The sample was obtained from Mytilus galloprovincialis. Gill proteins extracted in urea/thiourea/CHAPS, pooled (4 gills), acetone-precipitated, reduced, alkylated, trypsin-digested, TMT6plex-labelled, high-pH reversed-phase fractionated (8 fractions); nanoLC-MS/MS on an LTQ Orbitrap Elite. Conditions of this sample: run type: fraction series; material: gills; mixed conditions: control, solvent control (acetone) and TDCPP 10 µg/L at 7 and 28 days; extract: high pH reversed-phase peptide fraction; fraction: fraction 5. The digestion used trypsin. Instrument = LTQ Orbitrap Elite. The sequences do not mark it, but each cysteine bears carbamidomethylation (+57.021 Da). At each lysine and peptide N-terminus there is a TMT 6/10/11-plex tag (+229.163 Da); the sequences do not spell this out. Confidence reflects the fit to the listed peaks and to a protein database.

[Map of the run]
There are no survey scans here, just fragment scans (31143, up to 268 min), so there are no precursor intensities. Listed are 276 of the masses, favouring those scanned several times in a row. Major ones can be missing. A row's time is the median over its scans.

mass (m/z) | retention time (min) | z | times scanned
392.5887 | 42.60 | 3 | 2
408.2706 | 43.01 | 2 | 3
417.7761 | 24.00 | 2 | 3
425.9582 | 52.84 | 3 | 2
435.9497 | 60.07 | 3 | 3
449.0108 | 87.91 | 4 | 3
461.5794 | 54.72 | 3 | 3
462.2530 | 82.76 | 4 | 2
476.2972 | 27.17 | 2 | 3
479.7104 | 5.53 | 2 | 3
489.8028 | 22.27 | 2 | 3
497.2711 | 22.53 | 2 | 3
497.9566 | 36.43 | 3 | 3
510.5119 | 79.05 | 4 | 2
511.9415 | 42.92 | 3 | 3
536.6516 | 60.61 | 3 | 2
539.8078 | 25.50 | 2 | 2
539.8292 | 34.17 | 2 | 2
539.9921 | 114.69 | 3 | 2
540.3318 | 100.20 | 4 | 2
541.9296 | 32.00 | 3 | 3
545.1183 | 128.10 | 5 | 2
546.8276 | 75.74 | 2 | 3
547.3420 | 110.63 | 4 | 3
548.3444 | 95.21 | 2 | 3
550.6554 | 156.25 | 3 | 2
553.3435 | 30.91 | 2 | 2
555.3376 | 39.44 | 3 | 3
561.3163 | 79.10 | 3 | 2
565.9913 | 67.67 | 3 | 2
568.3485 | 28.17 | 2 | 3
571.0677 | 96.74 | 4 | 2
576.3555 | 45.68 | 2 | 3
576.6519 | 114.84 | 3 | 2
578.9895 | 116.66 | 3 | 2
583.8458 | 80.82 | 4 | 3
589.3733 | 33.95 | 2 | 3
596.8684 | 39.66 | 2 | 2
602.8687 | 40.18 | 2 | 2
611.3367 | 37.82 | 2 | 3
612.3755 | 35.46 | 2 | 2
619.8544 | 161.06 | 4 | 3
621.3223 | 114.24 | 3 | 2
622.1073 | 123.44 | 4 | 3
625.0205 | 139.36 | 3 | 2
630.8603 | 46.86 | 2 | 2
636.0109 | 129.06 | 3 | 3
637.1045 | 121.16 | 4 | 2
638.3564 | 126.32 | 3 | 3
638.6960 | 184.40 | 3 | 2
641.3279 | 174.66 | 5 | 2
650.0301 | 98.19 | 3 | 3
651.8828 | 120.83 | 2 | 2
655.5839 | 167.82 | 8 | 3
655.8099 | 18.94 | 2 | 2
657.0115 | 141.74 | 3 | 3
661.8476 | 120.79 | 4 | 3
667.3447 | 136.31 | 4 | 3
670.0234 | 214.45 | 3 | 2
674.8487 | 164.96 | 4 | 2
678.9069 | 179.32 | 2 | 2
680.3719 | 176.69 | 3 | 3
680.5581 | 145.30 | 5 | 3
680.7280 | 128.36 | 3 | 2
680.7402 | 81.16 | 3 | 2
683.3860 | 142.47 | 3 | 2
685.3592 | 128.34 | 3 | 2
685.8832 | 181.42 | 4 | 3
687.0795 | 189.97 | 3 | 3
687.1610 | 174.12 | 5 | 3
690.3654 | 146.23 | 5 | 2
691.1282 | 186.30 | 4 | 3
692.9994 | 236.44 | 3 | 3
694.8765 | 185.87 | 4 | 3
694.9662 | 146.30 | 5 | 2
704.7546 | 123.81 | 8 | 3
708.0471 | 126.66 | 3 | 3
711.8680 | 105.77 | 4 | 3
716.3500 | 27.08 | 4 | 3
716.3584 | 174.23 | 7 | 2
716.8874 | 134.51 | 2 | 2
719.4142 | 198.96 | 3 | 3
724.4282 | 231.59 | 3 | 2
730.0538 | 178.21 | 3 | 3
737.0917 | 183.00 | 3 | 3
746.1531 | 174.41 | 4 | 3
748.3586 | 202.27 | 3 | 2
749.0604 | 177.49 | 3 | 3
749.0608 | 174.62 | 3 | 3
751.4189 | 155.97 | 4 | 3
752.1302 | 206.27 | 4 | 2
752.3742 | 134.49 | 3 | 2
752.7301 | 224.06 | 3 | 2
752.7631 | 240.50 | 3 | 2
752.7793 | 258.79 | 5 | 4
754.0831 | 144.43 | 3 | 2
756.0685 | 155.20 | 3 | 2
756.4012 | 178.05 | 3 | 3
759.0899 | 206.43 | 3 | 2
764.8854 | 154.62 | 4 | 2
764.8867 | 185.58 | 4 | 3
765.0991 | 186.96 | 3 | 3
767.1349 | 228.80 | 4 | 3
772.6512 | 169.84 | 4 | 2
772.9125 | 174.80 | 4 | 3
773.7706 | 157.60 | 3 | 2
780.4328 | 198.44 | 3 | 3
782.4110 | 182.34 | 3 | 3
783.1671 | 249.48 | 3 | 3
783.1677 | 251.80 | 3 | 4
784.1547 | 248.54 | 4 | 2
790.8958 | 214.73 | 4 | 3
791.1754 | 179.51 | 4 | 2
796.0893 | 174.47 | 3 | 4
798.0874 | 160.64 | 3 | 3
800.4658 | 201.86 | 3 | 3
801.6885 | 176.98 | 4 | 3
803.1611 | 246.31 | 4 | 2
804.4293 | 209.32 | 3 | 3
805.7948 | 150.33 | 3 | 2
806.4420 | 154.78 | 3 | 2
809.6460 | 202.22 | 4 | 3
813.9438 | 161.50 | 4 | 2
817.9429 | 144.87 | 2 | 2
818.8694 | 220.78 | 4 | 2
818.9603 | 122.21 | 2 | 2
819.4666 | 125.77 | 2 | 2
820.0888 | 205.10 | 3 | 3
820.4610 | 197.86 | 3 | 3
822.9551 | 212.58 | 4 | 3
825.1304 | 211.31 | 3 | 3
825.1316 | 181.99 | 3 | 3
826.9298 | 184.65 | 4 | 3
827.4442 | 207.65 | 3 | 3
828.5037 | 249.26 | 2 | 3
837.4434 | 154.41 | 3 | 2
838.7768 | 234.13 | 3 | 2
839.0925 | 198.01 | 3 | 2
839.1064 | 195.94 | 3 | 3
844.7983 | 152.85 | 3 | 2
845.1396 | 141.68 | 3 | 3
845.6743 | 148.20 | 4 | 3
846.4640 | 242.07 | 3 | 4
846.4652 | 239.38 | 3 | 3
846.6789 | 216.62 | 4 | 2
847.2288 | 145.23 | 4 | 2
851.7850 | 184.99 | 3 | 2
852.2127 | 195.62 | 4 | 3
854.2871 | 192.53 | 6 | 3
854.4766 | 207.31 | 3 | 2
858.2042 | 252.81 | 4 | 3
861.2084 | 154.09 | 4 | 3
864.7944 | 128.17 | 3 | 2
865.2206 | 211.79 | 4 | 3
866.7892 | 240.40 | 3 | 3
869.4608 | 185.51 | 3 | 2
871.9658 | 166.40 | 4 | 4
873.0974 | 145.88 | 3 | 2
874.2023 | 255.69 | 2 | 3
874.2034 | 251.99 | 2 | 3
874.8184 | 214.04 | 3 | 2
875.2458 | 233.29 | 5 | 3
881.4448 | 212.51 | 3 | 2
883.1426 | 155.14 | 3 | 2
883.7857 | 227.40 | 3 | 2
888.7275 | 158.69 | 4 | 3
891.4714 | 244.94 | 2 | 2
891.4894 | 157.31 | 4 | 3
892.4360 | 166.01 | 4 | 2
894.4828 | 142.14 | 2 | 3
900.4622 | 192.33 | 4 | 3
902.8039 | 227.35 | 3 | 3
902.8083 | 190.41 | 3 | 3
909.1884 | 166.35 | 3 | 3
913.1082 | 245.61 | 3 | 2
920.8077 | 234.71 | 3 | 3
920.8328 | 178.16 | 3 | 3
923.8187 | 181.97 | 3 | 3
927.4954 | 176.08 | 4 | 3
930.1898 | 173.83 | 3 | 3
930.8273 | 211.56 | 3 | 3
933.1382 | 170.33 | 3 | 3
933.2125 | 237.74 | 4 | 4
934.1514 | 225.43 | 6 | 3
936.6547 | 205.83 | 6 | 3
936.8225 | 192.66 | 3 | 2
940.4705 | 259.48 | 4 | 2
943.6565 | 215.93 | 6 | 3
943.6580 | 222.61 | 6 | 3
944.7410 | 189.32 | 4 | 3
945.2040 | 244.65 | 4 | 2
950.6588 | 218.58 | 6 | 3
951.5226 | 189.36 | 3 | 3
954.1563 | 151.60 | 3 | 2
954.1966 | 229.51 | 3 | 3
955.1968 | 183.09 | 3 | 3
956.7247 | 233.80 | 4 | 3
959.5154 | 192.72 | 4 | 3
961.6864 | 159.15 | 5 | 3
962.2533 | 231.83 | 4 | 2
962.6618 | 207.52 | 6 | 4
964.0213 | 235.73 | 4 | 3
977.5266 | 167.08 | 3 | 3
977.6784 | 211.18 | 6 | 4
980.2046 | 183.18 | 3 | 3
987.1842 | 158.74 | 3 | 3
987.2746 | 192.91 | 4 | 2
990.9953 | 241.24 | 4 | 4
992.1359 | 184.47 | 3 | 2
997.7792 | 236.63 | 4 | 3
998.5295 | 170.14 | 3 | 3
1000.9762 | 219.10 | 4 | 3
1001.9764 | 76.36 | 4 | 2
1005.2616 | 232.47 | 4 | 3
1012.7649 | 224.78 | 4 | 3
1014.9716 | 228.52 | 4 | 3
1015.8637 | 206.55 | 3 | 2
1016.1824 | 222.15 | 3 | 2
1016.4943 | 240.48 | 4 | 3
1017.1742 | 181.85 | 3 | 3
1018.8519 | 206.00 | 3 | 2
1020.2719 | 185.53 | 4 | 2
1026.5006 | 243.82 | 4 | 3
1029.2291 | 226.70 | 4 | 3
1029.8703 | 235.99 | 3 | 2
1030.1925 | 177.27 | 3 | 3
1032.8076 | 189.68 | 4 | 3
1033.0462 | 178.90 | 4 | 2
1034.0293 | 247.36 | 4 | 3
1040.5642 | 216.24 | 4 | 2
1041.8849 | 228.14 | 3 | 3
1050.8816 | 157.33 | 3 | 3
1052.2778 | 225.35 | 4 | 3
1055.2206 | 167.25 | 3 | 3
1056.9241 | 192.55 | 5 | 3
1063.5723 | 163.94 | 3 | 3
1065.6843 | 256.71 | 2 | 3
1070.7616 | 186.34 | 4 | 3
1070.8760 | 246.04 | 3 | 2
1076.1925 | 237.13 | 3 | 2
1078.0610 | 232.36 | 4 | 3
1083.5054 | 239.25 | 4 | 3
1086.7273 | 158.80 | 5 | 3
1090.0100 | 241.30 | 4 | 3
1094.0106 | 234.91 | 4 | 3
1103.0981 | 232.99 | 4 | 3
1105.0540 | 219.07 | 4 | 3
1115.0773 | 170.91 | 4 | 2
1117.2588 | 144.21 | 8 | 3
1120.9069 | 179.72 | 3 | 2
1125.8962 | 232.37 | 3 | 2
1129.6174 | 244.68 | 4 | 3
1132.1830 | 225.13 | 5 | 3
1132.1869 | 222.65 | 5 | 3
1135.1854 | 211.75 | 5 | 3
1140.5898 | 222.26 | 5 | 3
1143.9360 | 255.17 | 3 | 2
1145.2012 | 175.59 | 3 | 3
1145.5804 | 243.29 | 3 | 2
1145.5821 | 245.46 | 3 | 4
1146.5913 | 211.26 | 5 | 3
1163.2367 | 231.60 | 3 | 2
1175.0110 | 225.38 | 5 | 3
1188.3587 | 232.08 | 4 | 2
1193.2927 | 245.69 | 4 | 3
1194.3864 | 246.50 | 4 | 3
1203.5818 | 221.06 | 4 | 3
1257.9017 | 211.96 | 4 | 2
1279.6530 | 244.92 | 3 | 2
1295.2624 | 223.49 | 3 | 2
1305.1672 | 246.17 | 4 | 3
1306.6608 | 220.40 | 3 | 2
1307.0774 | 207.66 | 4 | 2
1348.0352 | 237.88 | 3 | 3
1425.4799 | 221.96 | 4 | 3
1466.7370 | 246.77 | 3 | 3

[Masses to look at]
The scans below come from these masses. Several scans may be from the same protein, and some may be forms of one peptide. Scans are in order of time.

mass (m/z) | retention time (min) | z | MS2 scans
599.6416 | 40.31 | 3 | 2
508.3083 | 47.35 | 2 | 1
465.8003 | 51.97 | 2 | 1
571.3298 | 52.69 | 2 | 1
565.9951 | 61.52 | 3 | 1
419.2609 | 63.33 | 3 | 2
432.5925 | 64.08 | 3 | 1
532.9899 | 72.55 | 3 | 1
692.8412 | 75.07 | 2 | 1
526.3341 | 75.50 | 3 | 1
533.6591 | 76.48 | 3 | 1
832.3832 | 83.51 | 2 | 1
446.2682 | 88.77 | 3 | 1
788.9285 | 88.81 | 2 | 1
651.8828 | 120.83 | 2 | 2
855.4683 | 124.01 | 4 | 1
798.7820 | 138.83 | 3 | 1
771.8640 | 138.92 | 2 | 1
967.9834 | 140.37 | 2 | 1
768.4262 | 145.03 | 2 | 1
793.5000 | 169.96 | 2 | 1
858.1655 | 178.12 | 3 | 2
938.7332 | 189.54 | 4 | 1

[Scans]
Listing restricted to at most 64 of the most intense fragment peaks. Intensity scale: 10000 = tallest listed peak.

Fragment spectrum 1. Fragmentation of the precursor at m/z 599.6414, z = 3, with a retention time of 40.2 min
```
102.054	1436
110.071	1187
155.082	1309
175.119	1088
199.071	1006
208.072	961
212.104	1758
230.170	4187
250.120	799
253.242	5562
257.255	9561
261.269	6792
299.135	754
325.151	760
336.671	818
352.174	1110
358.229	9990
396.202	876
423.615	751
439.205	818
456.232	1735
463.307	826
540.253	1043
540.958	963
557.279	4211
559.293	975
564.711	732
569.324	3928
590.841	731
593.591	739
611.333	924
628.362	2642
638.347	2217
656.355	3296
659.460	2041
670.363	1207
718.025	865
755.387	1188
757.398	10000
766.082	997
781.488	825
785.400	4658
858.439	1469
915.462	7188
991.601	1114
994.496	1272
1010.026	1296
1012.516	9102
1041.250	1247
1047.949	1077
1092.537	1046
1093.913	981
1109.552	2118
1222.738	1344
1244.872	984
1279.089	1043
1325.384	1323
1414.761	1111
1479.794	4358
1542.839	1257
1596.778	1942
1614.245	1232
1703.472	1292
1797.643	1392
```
Top candidate: QPNSEPGTSITSHGR
Confidence in the match: 99%
Source protein: Transglutaminase 1 (MGAL_10B017019, A0A8B6CK43)
Ions assigned:
mz,ion
102.054,Imm-E
110.071,Imm-H
155.082,int. PG
175.119,y(1)
212.104,int. PN
230.170,cleaved tag
299.135,int. PNS
352.174,y(3)-17
358.229,b(1)
439.205,y(4)-17
456.232,y(4)
540.253,y(5)-17
557.279,y(5)
569.324,b(3)
628.362,a(4)
638.347,b(4)-18
656.355,b(4)
670.363,y(6)
757.398,y(7)
785.400,b(5)
858.439,y(8)
915.462,y(9)
994.496,y(10)-18
1012.516,y(10)
1109.552,b(9)-18

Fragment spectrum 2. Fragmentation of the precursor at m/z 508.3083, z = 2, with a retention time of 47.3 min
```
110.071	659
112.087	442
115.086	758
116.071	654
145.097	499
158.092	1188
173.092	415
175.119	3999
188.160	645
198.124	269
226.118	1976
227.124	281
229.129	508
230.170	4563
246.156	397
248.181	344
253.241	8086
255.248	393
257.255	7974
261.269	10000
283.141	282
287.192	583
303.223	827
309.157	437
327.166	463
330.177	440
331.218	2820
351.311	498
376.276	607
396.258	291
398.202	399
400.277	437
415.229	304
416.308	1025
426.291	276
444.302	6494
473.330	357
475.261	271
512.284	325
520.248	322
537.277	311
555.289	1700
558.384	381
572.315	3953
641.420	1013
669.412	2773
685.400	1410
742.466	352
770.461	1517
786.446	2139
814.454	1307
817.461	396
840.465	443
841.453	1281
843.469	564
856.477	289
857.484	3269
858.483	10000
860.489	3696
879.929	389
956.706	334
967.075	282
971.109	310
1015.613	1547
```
Top candidate: TLPQTAR
Confidence in the match: 95%
Source protein: Nesprin-1 (MGAL_10B088968, A0A8B6F2T3)
Ions assigned:
mz,ion
112.087,Imm-R-17
158.092,y(1)-17
175.119,y(1)
229.129,y(2)-17
230.170,cleaved tag
246.156,y(2)
303.223,a(1)
309.157,int. PQT-18
327.166,int. PQT
330.177,y(3)-17
331.218,b(1)
398.202,int. PQTA
416.308,a(2)
426.291,b(2)-18
444.302,b(2)
475.261,y(4)
555.289,y(5)-17
572.315,y(5)
641.420,a(4)
669.412,b(4)
685.400,y(6)
742.466,a(5)
770.461,b(5)
1015.613,precursor

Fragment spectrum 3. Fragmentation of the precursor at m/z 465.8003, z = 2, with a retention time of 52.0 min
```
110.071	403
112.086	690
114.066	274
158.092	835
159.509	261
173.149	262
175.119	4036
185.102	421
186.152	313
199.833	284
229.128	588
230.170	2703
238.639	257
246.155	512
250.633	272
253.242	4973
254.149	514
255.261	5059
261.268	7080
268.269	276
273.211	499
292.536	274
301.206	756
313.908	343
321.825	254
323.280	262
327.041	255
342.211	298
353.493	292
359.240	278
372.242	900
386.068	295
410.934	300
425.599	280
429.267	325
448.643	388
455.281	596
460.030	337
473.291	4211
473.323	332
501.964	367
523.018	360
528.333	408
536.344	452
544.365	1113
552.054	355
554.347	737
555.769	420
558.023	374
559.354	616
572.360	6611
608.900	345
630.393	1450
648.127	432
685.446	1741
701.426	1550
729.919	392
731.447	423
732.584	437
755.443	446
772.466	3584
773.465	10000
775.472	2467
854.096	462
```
Top candidate: AATVIAR
Confidence in the match: 98%
Source protein: cAMP-dependent protein kinase regulator (MGAL_10B005773, A0A8B6DWN7)
Ions assigned:
mz,ion
112.086,Imm-R-17
158.092,y(1)-17
175.119,y(1)
229.128,y(2)-17
230.170,cleaved tag
246.155,y(2)
273.211,a(1)
301.206,b(1)
342.211,y(3)-17
359.240,y(3)
372.242,b(2)
455.281,b(3)-18
473.291,b(3)
544.365,a(4)
554.347,b(4)-18
559.354,y(5)
572.360,b(4)
630.393,y(6)
685.446,b(5)

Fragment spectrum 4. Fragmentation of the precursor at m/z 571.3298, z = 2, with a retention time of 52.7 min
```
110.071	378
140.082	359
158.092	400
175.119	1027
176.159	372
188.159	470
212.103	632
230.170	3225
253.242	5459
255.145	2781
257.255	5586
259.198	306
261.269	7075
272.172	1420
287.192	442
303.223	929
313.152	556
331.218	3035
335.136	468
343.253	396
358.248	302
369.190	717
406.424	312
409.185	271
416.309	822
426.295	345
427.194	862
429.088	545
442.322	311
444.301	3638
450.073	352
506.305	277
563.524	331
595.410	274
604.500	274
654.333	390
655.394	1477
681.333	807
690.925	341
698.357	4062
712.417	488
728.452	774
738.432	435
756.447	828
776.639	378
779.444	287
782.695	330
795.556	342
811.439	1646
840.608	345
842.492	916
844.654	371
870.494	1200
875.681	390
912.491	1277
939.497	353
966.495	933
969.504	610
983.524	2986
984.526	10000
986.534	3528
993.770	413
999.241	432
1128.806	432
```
Top candidate: TLPNTNPR
Confidence in the match: 99%
Source protein: Nesprin-1 (MGAL_10B088968, A0A8B6F2T3)
Ions assigned:
mz,ion
158.092,y(1)-17
175.119,y(1)
230.170,cleaved tag
255.145,y(2)-17
272.172,y(2)
303.223,a(1)
313.152,int. PNT
331.218,b(1)
369.190,y(3)-17
416.309,a(2)
426.295,b(2)-18
427.194,int. PNTN
444.301,b(2)
655.394,b(4)
681.333,y(6)-17
698.357,y(6)
728.452,a(5)
738.432,b(5)-18
756.447,b(5)
811.439,y(7)
842.492,a(6)
870.494,b(6)

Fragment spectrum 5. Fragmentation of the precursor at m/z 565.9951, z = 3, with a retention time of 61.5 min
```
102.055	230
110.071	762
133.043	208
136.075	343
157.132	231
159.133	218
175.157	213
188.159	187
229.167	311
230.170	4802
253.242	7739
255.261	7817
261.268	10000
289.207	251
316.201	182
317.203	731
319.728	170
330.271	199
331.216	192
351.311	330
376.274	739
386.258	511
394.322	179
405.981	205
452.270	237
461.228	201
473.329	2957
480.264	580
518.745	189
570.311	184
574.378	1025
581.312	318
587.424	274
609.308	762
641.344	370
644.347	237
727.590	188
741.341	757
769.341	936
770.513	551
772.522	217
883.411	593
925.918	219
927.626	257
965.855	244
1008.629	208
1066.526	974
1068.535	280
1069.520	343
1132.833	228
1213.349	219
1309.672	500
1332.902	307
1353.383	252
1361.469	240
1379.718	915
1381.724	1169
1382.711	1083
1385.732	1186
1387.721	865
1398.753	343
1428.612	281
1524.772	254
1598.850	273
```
Top candidate: SYECPKPK
Confidence in the match: 90%
Source protein: Spermatogenesis-associated protein 17 (MGAL_10B013482, A0A8B6H2Z9)
Ions assigned:
mz,ion
102.055,Imm-E
133.043,Imm-C(cam)
136.075,Imm-Y
230.170,cleaved tag
289.207,a(1)
317.203,b(1)
376.274,y(1)
452.270,a(2)
473.329,y(2)
480.264,b(2)
581.312,a(3)
609.308,b(3)
741.341,a(4)
769.341,b(4)
927.626,y(4)

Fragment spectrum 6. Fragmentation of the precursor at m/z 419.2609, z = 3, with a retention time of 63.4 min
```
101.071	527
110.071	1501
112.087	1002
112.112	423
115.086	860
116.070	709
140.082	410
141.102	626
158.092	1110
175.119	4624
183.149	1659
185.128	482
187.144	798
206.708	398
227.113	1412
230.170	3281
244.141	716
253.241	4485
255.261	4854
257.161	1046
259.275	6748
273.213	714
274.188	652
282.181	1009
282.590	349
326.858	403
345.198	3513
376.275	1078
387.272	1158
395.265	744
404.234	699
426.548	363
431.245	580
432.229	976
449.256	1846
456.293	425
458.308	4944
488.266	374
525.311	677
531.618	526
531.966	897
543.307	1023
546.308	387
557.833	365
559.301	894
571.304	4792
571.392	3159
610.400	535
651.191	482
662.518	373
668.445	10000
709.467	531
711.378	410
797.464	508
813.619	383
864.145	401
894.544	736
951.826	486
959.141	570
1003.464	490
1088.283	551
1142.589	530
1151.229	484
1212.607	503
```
Top candidate: DSRPIALVR
Confidence in the match: 99%
Source protein: Nesprin-1 (MGAL_10B088968, A0A8B6F2T3)
Ions assigned:
mz,ion
112.087,Imm-R-17
158.092,y(1)-17
175.119,y(1)
185.128,int. IA
230.170,cleaved tag
244.141,int. SR
257.161,y(2)-17
274.188,y(2)
282.181,int. PIA
345.198,b(1)
387.272,y(3)
395.265,int. PIAL
404.234,a(2)
432.229,b(2)
456.293,y(8)^2
458.308,y(4)
571.304,b(3)-17
571.392,y(5)
668.445,y(6)
894.544,y(8)-17

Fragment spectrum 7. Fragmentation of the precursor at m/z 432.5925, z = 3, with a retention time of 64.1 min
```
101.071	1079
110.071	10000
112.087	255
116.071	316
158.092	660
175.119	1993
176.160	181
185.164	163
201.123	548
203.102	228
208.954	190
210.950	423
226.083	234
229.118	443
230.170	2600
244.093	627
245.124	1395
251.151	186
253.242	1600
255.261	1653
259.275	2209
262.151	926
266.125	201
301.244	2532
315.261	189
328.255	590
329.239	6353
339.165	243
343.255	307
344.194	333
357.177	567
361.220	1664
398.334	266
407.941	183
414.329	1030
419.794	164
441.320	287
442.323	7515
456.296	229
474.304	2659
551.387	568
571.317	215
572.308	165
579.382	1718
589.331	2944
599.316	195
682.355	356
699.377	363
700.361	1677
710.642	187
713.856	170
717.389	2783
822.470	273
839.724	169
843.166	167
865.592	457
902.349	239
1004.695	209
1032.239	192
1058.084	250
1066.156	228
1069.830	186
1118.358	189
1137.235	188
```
Top candidate: VLHQDIVSR
Confidence in the match: 99%
Source protein: Nesprin-1 (MGAL_10B088968, A0A8B6F2T3)
Ions assigned:
mz,ion
101.071,Imm-Q
110.071,Imm-H
112.087,Imm-R-17
158.092,y(1)-17
175.119,y(1)
201.123,int. DI-28
229.118,int. DI
230.170,cleaved tag
244.093,int. QD
245.124,y(2)-17
251.151,int. LH
262.151,y(2)
266.125,int. HQ
301.244,a(1)
329.239,b(1)
344.194,y(3)-17
357.177,int. QDI
361.220,y(3)
414.329,a(2)
442.323,b(2)
456.296,y(4)-18
474.304,y(4)
551.387,a(3)
571.317,y(5)-18
572.308,y(5)-17
579.382,b(3)
589.331,y(5)
699.377,y(6)-18
700.361,y(6)-17
717.389,y(6)
822.470,b(5)

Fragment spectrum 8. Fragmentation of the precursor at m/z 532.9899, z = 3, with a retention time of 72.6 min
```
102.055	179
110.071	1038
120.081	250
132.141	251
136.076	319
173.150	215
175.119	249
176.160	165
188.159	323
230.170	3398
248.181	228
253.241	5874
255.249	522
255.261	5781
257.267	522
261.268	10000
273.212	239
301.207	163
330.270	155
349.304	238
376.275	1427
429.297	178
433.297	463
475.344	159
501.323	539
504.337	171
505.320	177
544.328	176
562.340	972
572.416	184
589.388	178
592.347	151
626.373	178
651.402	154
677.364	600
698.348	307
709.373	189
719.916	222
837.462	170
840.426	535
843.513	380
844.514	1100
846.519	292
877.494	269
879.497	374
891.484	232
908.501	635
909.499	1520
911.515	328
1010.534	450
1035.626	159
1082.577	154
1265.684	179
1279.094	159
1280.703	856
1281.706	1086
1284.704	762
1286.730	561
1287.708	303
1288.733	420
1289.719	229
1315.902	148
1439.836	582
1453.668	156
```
Top candidate: KGLYDEGK
Confidence in the match: 90%
Source protein: Transglutaminase 1 (MGAL_10B017019, A0A8B6CK43)
Ions assigned:
mz,ion
102.055,Imm-E
136.076,Imm-Y
230.170,cleaved tag
376.275,y(1)
433.297,y(2)
544.328,y(3)-18
562.340,y(3)
677.364,y(4)
840.426,y(5)
1010.534,y(7)
1035.626,b(5)

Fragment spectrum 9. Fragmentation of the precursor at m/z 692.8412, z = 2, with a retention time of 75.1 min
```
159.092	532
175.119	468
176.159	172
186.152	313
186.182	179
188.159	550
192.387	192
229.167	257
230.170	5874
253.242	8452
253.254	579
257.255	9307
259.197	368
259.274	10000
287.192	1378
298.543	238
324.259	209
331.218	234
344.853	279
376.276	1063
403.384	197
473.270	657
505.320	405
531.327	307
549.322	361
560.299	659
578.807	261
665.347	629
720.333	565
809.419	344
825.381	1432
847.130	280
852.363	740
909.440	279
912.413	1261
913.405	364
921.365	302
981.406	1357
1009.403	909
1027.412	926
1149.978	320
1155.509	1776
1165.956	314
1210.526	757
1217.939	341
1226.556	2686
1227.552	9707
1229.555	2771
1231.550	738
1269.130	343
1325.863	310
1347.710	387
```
Top candidate: GWSCCEK
Confidence in the match: 90%
Source protein: Cysteine and histidine-rich domain-containing protein 1 (MGAL_10B072753, A0A8B6GKG6)
Ions assigned:
mz,ion
159.092,Imm-W
230.170,cleaved tag
259.197,a(1)
287.192,b(1)
376.276,y(1)
473.270,b(2)
505.320,y(2)
560.299,b(3)
665.347,y(3)
720.333,b(4)
825.381,y(4)
912.413,y(5)
981.406,a(6)
1009.403,b(6)

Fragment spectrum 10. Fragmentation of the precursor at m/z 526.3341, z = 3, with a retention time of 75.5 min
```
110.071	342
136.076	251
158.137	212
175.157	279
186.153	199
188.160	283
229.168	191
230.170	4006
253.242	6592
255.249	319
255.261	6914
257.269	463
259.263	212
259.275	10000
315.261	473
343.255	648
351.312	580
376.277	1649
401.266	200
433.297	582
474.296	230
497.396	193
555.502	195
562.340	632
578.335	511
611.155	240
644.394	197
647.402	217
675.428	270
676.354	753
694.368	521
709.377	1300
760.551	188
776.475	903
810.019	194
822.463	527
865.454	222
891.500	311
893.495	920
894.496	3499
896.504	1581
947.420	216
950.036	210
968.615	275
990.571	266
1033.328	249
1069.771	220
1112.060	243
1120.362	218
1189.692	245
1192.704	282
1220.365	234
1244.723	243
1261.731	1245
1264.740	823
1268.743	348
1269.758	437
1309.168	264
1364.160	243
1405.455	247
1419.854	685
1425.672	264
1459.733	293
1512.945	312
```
Top candidate: KVDTLEGK
Confidence in the match: 90%
Source protein: RING-type E3 ubiquitin transferase (MGAL_10B066650, A0A8B6ES16)
Ions assigned:
mz,ion
230.170,cleaved tag
376.277,y(1)
401.266,b(3)^2
433.297,y(2)
562.340,y(3)
675.428,y(4)
776.475,y(5)
891.500,y(6)
990.571,y(7)

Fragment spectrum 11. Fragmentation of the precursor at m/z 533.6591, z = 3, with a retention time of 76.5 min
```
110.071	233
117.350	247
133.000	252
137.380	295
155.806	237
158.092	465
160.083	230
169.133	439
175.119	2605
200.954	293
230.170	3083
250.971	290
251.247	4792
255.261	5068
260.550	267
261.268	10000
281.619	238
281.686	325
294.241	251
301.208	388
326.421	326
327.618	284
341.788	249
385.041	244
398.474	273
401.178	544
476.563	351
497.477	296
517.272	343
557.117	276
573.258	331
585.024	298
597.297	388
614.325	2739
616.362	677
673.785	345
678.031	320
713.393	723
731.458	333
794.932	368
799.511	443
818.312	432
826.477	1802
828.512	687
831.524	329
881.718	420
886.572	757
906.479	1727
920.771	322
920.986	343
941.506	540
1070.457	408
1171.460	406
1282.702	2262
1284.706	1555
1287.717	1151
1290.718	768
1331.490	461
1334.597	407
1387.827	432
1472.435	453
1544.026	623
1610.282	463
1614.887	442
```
Top candidate: AKDIVPVQDR
Confidence in the match: 99%
Source protein: SH3 domain-containing protein (MGAL_10B073607, A0A8B6HA24)
Ions assigned:
mz,ion
158.092,y(1)-17
175.119,y(1)
230.170,cleaved tag
301.208,b(1)
401.178,y(3)-17
517.272,y(4)
597.297,y(5)-17
614.325,y(5)
713.393,y(6)
826.477,y(7)
886.572,b(4)
941.506,y(8)

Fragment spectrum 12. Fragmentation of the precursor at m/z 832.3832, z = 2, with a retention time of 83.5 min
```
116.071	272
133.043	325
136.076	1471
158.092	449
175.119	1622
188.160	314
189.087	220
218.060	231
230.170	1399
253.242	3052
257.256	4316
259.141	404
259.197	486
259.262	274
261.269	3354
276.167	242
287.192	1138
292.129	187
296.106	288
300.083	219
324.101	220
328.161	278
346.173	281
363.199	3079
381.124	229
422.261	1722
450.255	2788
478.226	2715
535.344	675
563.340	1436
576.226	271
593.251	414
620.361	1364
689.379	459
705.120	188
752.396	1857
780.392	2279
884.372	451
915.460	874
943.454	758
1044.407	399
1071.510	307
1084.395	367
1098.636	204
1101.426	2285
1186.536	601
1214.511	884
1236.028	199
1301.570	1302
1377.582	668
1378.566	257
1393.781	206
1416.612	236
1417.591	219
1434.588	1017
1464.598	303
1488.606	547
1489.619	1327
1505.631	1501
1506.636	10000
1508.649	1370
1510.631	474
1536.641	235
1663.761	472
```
Top candidate: GYIGCYQDDSTR
Confidence in the match: 99%
Source protein: WSC domain-containing protein (MGAL_10B078032, A0A8B6CJD5)
Ions assigned:
mz,ion
133.043,Imm-C(cam)
136.076,Imm-Y
158.092,y(1)-17
175.119,y(1)
189.087,int. ST
218.060,int. GC
230.170,cleaved tag
259.141,y(2)-17
259.197,a(1)
276.167,y(2)
287.192,b(1)
292.129,int. YQ
296.106,int. CY-28
324.101,int. CY
346.173,y(3)-17
363.199,y(3)
381.124,int. GCY
422.261,a(2)
450.255,b(2)
478.226,y(4)
535.344,a(3)
563.340,b(3)
576.226,y(5)-17
593.251,y(5)
620.361,b(4)
752.396,a(5)
780.392,b(5)
884.372,y(7)
915.460,a(6)
943.454,b(6)
1044.407,y(8)
1071.510,b(7)
1084.395,y(9)-17
1101.426,y(9)
1186.536,b(8)
1214.511,y(10)
1301.570,b(9)
1377.582,y(11)
1663.761,precursor

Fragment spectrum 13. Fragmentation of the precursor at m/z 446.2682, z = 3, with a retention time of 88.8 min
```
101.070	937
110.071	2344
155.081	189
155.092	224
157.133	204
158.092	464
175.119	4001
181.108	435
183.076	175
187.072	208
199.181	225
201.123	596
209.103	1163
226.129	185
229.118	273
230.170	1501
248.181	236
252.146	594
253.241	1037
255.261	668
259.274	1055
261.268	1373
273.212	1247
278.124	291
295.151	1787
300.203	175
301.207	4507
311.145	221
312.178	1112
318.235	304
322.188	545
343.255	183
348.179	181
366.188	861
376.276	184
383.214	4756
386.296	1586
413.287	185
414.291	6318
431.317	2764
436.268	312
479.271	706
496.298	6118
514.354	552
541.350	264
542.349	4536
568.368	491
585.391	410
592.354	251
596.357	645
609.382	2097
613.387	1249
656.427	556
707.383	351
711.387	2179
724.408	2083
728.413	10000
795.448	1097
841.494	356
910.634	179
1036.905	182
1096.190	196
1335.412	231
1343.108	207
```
Top candidate: AIQADILAHR
Confidence in the match: 99%
Source protein: Nesprin-1 (MGAL_10B088968, A0A8B6F2T3)
Ions assigned:
mz,ion
101.070,Imm-Q
110.071,Imm-H
158.092,y(1)-17
175.119,y(1)
181.108,int. AH-28
187.072,int. AD
201.123,int. DI-28
209.103,int. AH
229.118,int. DI
230.170,cleaved tag
273.212,a(1)
295.151,y(2)-17
301.207,b(1)
312.178,y(2)
322.188,int. LAH
366.188,y(3)-17
383.214,y(3)
386.296,a(2)
414.291,b(2)
479.271,y(4)-17
496.298,y(4)
514.354,a(3)
542.349,b(3)
585.391,a(4)
592.354,y(5)-17
596.357,b(4)-17
609.382,y(5)
613.387,b(4)
707.383,y(6)-17
711.387,b(5)-17
724.408,y(6)
728.413,b(5)
795.448,y(7)
841.494,b(6)

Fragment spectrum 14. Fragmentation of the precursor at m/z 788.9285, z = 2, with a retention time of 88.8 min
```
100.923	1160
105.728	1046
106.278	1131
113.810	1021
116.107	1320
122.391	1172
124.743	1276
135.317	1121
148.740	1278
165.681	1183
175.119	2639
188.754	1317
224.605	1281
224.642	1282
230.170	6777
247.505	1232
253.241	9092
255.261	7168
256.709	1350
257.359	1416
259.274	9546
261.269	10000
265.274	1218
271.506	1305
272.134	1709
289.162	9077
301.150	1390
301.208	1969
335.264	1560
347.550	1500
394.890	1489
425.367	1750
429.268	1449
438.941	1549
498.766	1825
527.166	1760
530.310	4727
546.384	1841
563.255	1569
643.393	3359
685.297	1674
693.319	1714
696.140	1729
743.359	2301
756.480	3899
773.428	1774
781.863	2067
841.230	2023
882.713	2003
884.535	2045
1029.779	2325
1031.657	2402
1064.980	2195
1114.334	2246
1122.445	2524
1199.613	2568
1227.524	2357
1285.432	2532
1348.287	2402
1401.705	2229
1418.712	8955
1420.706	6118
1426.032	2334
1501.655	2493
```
Top candidate: AQTLLQSTTDNR
Confidence in the match: 99%
Source protein: Nesprin-1 (MGAL_10B088968, A0A8B6F2T3)
Ions assigned:
mz,ion
175.119,y(1)
230.170,cleaved tag
272.134,y(2)-17
289.162,y(2)
301.208,b(1)
429.268,b(2)
530.310,b(3)
643.393,b(4)
693.319,y(6)
756.480,b(5)
884.535,b(6)

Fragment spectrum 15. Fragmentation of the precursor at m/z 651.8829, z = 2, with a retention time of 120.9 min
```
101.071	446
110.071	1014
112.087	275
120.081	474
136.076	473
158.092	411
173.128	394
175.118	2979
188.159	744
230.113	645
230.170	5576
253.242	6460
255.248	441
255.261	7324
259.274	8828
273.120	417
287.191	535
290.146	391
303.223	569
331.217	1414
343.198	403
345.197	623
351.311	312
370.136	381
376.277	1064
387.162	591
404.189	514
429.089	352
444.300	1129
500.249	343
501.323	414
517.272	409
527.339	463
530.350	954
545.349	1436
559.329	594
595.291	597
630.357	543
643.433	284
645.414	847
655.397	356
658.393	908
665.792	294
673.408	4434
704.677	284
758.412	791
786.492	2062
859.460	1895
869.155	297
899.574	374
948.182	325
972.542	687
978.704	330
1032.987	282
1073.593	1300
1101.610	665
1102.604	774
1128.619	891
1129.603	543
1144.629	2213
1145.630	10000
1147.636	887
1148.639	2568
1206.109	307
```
Top candidate: TITQILNDR
Confidence in the match: 99%
Source protein: Thioredoxin domain-containing protein (MGAL_10B078904, A0A8B6DZP1)
Ions assigned:
mz,ion
101.071,Imm-Q
112.087,Imm-R-17
158.092,y(1)-17
175.118,y(1)
230.170,cleaved tag
273.120,y(2)-17
290.146,y(2)
303.223,a(1)
331.217,b(1)
343.198,int. ITQ
387.162,y(3)-17
404.189,y(3)
444.300,b(2)
500.249,y(4)-17
517.272,y(4)
527.339,b(3)-18
545.349,b(3)
630.357,y(5)
645.414,a(4)
655.397,b(4)-18
673.408,b(4)
758.412,y(6)
786.492,b(5)
859.460,y(7)
899.574,b(6)
972.542,y(8)

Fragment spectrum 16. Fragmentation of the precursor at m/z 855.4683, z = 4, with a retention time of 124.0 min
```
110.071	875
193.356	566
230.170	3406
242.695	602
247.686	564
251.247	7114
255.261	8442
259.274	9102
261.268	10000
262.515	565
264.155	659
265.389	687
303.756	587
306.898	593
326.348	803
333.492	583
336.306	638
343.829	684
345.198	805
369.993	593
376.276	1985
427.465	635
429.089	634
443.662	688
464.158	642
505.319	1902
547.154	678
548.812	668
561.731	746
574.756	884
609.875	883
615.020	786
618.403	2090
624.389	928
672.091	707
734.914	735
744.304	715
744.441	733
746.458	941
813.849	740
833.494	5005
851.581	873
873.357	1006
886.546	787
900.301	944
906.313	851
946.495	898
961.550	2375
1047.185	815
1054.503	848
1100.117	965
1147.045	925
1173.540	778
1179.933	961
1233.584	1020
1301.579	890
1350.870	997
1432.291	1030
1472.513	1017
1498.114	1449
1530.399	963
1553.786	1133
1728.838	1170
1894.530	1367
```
Top candidate: DKLSVCSDTSGDKYTIQSQLEK
Confidence in the match: 90%
Source protein: Nesprin-1 (MGAL_10B088968, A0A8B6F2T3)
Ions assigned:
mz,ion
230.170,cleaved tag
345.198,b(1)
376.276,y(1)
505.319,y(2)
618.403,y(3)
746.458,y(4)
833.494,y(5)
961.550,y(6)

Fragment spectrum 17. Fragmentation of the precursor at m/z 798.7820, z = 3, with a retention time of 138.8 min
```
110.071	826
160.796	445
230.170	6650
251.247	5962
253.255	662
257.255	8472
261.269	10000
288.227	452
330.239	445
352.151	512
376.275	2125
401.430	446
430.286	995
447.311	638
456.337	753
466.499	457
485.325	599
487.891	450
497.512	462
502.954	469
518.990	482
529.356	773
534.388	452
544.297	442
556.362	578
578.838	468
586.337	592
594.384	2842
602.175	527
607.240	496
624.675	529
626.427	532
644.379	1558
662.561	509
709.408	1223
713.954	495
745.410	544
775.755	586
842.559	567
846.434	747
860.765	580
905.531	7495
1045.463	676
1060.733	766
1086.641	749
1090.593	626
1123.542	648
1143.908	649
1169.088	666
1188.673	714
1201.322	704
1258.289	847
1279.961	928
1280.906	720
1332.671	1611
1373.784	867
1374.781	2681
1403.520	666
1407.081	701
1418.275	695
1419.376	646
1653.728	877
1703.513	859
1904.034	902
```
Top candidate: SLVDCGGKVDPVDFAK
Confidence in the match: 99%
Source protein: Uncharacterized protein (MGAL_10B082853, A0A8B6DQN0)
Ions assigned:
mz,ion
230.170,cleaved tag
376.275,y(1)
430.286,b(2)
447.311,y(2)
529.356,b(3)
594.384,y(3)
644.379,b(4)
709.408,y(4)
745.410,b(10)^2
905.531,y(6)
1374.781,b(9)

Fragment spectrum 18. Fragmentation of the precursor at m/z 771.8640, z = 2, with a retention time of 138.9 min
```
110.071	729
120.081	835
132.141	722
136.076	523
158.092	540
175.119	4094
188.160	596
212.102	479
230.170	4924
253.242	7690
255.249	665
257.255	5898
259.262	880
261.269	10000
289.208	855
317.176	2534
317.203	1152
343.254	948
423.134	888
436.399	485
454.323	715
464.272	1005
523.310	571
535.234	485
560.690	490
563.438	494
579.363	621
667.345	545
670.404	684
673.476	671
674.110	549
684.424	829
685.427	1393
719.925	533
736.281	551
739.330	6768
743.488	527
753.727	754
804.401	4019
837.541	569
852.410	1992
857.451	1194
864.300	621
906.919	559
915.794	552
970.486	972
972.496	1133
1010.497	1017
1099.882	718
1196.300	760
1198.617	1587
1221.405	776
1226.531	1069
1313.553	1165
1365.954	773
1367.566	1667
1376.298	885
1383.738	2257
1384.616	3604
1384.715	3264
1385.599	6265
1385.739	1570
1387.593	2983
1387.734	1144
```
Top candidate: SFCDLWSNER
Confidence in the match: 95%
Source protein: Uncharacterized protein (MGAL_10B091550, A0A8B6EZJ4)
Ions assigned:
mz,ion
120.081,Imm-F
158.092,y(1)-17
175.119,y(1)
230.170,cleaved tag
289.208,a(1)
317.203,b(1)
423.134,int. FCD
464.272,b(2)
739.330,b(4)
804.401,y(6)
852.410,b(5)
1226.531,y(9)

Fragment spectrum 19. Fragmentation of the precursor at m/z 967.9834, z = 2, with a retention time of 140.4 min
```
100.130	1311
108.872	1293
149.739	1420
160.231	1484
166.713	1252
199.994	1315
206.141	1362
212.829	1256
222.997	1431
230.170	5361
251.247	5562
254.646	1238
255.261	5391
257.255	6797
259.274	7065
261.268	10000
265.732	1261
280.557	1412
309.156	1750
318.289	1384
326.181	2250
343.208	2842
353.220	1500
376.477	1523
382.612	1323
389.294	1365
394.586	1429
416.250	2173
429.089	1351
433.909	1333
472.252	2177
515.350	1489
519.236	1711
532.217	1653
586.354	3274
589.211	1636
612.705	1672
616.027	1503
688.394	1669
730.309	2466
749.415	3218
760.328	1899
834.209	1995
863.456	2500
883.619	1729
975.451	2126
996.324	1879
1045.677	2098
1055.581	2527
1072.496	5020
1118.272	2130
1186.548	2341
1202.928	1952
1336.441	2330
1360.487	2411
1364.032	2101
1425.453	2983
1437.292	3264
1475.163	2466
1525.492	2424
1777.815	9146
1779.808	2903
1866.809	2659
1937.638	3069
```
Top candidate: WGLYNPPNYEEPAR
Confidence in the match: 99%
Source protein: Uncharacterized protein (MGAL_10B008064, A0A8B6E8Z8)
Ions assigned:
mz,ion
230.170,cleaved tag
326.181,y(3)-17
343.208,y(3)
416.250,b(1)
472.252,y(4)
586.354,b(3)
749.415,b(4)
863.456,b(5)
975.451,y(8)
1072.496,y(9)
1186.548,y(10)

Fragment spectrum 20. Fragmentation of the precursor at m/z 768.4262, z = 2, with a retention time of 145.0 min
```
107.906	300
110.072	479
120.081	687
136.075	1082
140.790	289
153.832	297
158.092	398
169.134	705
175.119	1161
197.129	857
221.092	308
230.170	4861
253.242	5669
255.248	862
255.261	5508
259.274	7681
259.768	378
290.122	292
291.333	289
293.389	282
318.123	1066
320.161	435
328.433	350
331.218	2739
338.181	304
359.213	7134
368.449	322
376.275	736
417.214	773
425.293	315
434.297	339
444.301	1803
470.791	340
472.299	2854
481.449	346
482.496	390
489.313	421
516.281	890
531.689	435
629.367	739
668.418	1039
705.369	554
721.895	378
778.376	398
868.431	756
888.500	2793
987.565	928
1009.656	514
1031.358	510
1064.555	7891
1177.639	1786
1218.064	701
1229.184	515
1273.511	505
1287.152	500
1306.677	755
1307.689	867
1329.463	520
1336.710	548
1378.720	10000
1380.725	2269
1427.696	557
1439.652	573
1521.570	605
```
Top candidate: EIPVYGVLTCR
Confidence in the match: 99%
Source protein: Uncharacterized protein (MGAL_10B085526, A0A8B6HHB1)
Ions assigned:
mz,ion
136.075,Imm-Y
158.092,y(1)-17
175.119,y(1)
230.170,cleaved tag
318.123,y(2)-17
320.161,int. VYG
331.218,a(1)
359.213,b(1)
417.214,int. PVYG
444.301,a(2)
472.299,b(2)
516.281,int. PVYGV
629.367,int. PVYGVL
668.418,b(4)
705.369,y(6)
868.431,y(7)
888.500,b(6)
987.565,b(7)
1064.555,y(9)
1177.639,y(10)

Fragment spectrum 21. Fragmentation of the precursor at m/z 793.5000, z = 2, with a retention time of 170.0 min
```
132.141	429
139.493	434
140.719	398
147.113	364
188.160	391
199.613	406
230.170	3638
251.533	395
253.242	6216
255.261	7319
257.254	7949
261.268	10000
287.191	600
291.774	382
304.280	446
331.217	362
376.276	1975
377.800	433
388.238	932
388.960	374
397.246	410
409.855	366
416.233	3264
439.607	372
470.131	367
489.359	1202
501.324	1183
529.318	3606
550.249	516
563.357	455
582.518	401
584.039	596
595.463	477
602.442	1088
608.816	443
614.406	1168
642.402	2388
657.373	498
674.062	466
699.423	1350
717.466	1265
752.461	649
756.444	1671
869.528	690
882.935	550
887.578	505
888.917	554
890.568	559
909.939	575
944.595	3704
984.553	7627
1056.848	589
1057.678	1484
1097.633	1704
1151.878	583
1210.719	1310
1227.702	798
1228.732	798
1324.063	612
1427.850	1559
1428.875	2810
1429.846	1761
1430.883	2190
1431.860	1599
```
Top candidate: GELIGGLDIIK
Confidence in the match: 99%
Source protein: Thioredoxin domain-containing protein (MGAL_10B078904, A0A8B6DZP1)
Ions assigned:
mz,ion
230.170,cleaved tag
287.191,b(1)
376.276,y(1)
388.238,a(2)
416.233,b(2)
489.359,y(2)
501.324,a(3)
529.318,b(3)
602.442,y(3)
614.406,a(4)
642.402,b(4)
699.423,b(5)
717.466,y(4)
756.444,b(6)
869.528,b(7)
887.578,y(6)
944.595,y(7)
984.553,b(8)
1057.678,y(8)
1097.633,b(9)
1210.719,b(10)

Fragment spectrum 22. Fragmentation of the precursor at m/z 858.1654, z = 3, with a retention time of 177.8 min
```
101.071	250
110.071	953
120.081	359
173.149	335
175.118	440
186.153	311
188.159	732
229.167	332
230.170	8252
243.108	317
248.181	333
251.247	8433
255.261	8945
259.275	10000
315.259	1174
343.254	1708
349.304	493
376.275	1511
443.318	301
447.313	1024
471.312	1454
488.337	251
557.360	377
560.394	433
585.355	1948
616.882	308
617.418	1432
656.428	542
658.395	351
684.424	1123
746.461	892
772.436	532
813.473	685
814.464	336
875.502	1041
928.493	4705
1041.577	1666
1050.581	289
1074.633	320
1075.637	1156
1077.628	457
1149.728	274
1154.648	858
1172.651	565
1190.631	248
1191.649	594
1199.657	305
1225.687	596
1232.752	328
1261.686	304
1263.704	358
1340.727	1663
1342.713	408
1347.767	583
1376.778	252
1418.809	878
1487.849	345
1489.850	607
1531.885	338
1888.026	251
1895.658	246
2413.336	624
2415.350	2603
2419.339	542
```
Top candidate: LQNVEDILADKEEGLAK
Confidence in the match: 99%
Source protein: Nesprin-1 (MGAL_10B088968, A0A8B6F2T3)
Ions assigned:
mz,ion
101.071,Imm-Q
230.170,cleaved tag
315.259,a(1)
343.254,b(1)
376.275,y(1)
443.318,a(2)
447.313,y(2)
471.312,b(2)
557.360,a(3)
560.394,y(3)
585.355,b(3)
616.882,y(7)^2
617.418,y(4)
656.428,a(4)
684.424,b(4)
746.461,y(5)
813.473,b(5)
875.502,y(6)
928.493,b(6)
1041.577,b(7)
1225.687,b(9)
1232.752,y(7)
1340.727,b(10)

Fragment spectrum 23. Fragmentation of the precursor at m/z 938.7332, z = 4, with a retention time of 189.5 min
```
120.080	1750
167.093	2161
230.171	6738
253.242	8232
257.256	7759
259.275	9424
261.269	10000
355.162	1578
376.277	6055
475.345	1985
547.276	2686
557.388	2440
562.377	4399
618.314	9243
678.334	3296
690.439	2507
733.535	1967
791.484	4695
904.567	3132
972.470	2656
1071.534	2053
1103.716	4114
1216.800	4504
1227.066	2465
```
Top candidate: SEMTPEELSQREQEEFNTGPLSVLTQSVK
Confidence in the match: 90%
Source protein: Small nuclear ribonucleoprotein Sm D2 (MGAL_10B054381, A0A8B6F648)
Ions assigned:
mz,ion
120.080,Imm-F
230.171,cleaved tag
376.277,y(1)
475.345,y(2)
562.377,y(3)
678.334,b(4)
690.439,y(4)
791.484,y(5)
904.567,y(6)
Apparently also in the isolation window: GEMAPQEVTAELLIEQIKK (3+), giving b(3) 547.276, b(4) 618.314, y(2) 733.535, b(7) 972.470, b(8) 1071.534, y(5) 1103.716, y(6) 1216.800

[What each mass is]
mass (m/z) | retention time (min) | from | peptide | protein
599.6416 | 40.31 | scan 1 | QPNSEPGTSITSHGR | Transglutaminase 1 (A0A8B6CK43)
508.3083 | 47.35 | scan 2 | TLPQTAR | Nesprin-1 (A0A8B6F2T3)
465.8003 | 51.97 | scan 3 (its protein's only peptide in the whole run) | AATVIAR | cAMP-dependent protein kinase regulator (A0A8B6DWN7) (rests on one peptide)
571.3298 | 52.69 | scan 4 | TLPNTNPR | Nesprin-1 (A0A8B6F2T3)
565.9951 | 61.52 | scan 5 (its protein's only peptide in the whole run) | SYECPKPK | Spermatogenesis-associated protein 17 (A0A8B6H2Z9) (rests on one peptide)
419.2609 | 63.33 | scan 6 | DSRPIALVR | Nesprin-1 (A0A8B6F2T3)
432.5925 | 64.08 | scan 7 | VLHQDIVSR | Nesprin-1 (A0A8B6F2T3)
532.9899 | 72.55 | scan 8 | KGLYDEGK | Transglutaminase 1 (A0A8B6CK43)
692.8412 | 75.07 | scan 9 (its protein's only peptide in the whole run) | GWSCCEK | Cysteine and histidine-rich domain-containing protein 1 (A0A8B6GKG6) (rests on one peptide)
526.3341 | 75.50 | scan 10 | KVDTLEGK | RING-type E3 ubiquitin transferase (A0A8B6ES16)
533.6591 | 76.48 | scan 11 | AKDIVPVQDR | SH3 domain-containing protein (A0A8B6HA24)
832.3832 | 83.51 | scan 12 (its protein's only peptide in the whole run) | GYIGCYQDDSTR | WSC domain-containing protein (A0A8B6CJD5) (rests on one peptide)
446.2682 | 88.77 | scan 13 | AIQADILAHR | Nesprin-1 (A0A8B6F2T3)
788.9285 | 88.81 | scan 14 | AQTLLQSTTDNR | Nesprin-1 (A0A8B6F2T3)
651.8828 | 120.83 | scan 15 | TITQILNDR | Thioredoxin domain-containing protein (A0A8B6DZP1)
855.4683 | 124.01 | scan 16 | DKLSVCSDTSGDKYTIQSQLEK | Nesprin-1 (A0A8B6F2T3)
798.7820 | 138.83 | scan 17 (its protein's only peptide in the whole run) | SLVDCGGKVDPVDFAK | Uncharacterized protein (A0A8B6DQN0) (rests on one peptide)
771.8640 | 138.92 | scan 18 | SFCDLWSNER | Uncharacterized protein (A0A8B6EZJ4)
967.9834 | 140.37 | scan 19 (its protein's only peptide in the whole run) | WGLYNPPNYEEPAR | Uncharacterized protein (A0A8B6E8Z8) (rests on one peptide)
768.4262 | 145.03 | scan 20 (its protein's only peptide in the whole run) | EIPVYGVLTCR | Uncharacterized protein (A0A8B6HHB1) (rests on one peptide)
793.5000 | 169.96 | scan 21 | GELIGGLDIIK | Thioredoxin domain-containing protein (A0A8B6DZP1)
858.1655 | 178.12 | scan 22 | LQNVEDILADKEEGLAK | Nesprin-1 (A0A8B6F2T3)
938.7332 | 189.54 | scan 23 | SEMTPEELSQREQEEFNTGPLSVLTQSVK | Small nuclear ribonucleoprotein Sm D2 (A0A8B6F648)

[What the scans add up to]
- Scans 1 and 8: 2 peptides of Transglutaminase 1 (MGAL_10B017019, A0A8B6CK43). These scans cover residues 45-59 and 466-473 of its 688 residues.
- Scans 2, 4, 6, 7, 13, 14, 16 and 22: 8 peptides of Nesprin-1 (MGAL_10B088968, A0A8B6F2T3). These scans cover residues 318-334, 556-562, 855-863, 2131-2142, 2194-2215, 2669-2676, 2756-2765 and 2780-2788 of its 3531 residues.
- Scans 15 and 21: 2 peptides of Thioredoxin domain-containing protein (MGAL_10B078904, A0A8B6DZP1). These scans cover residues 159-167 and 304-314 of its 329 residues.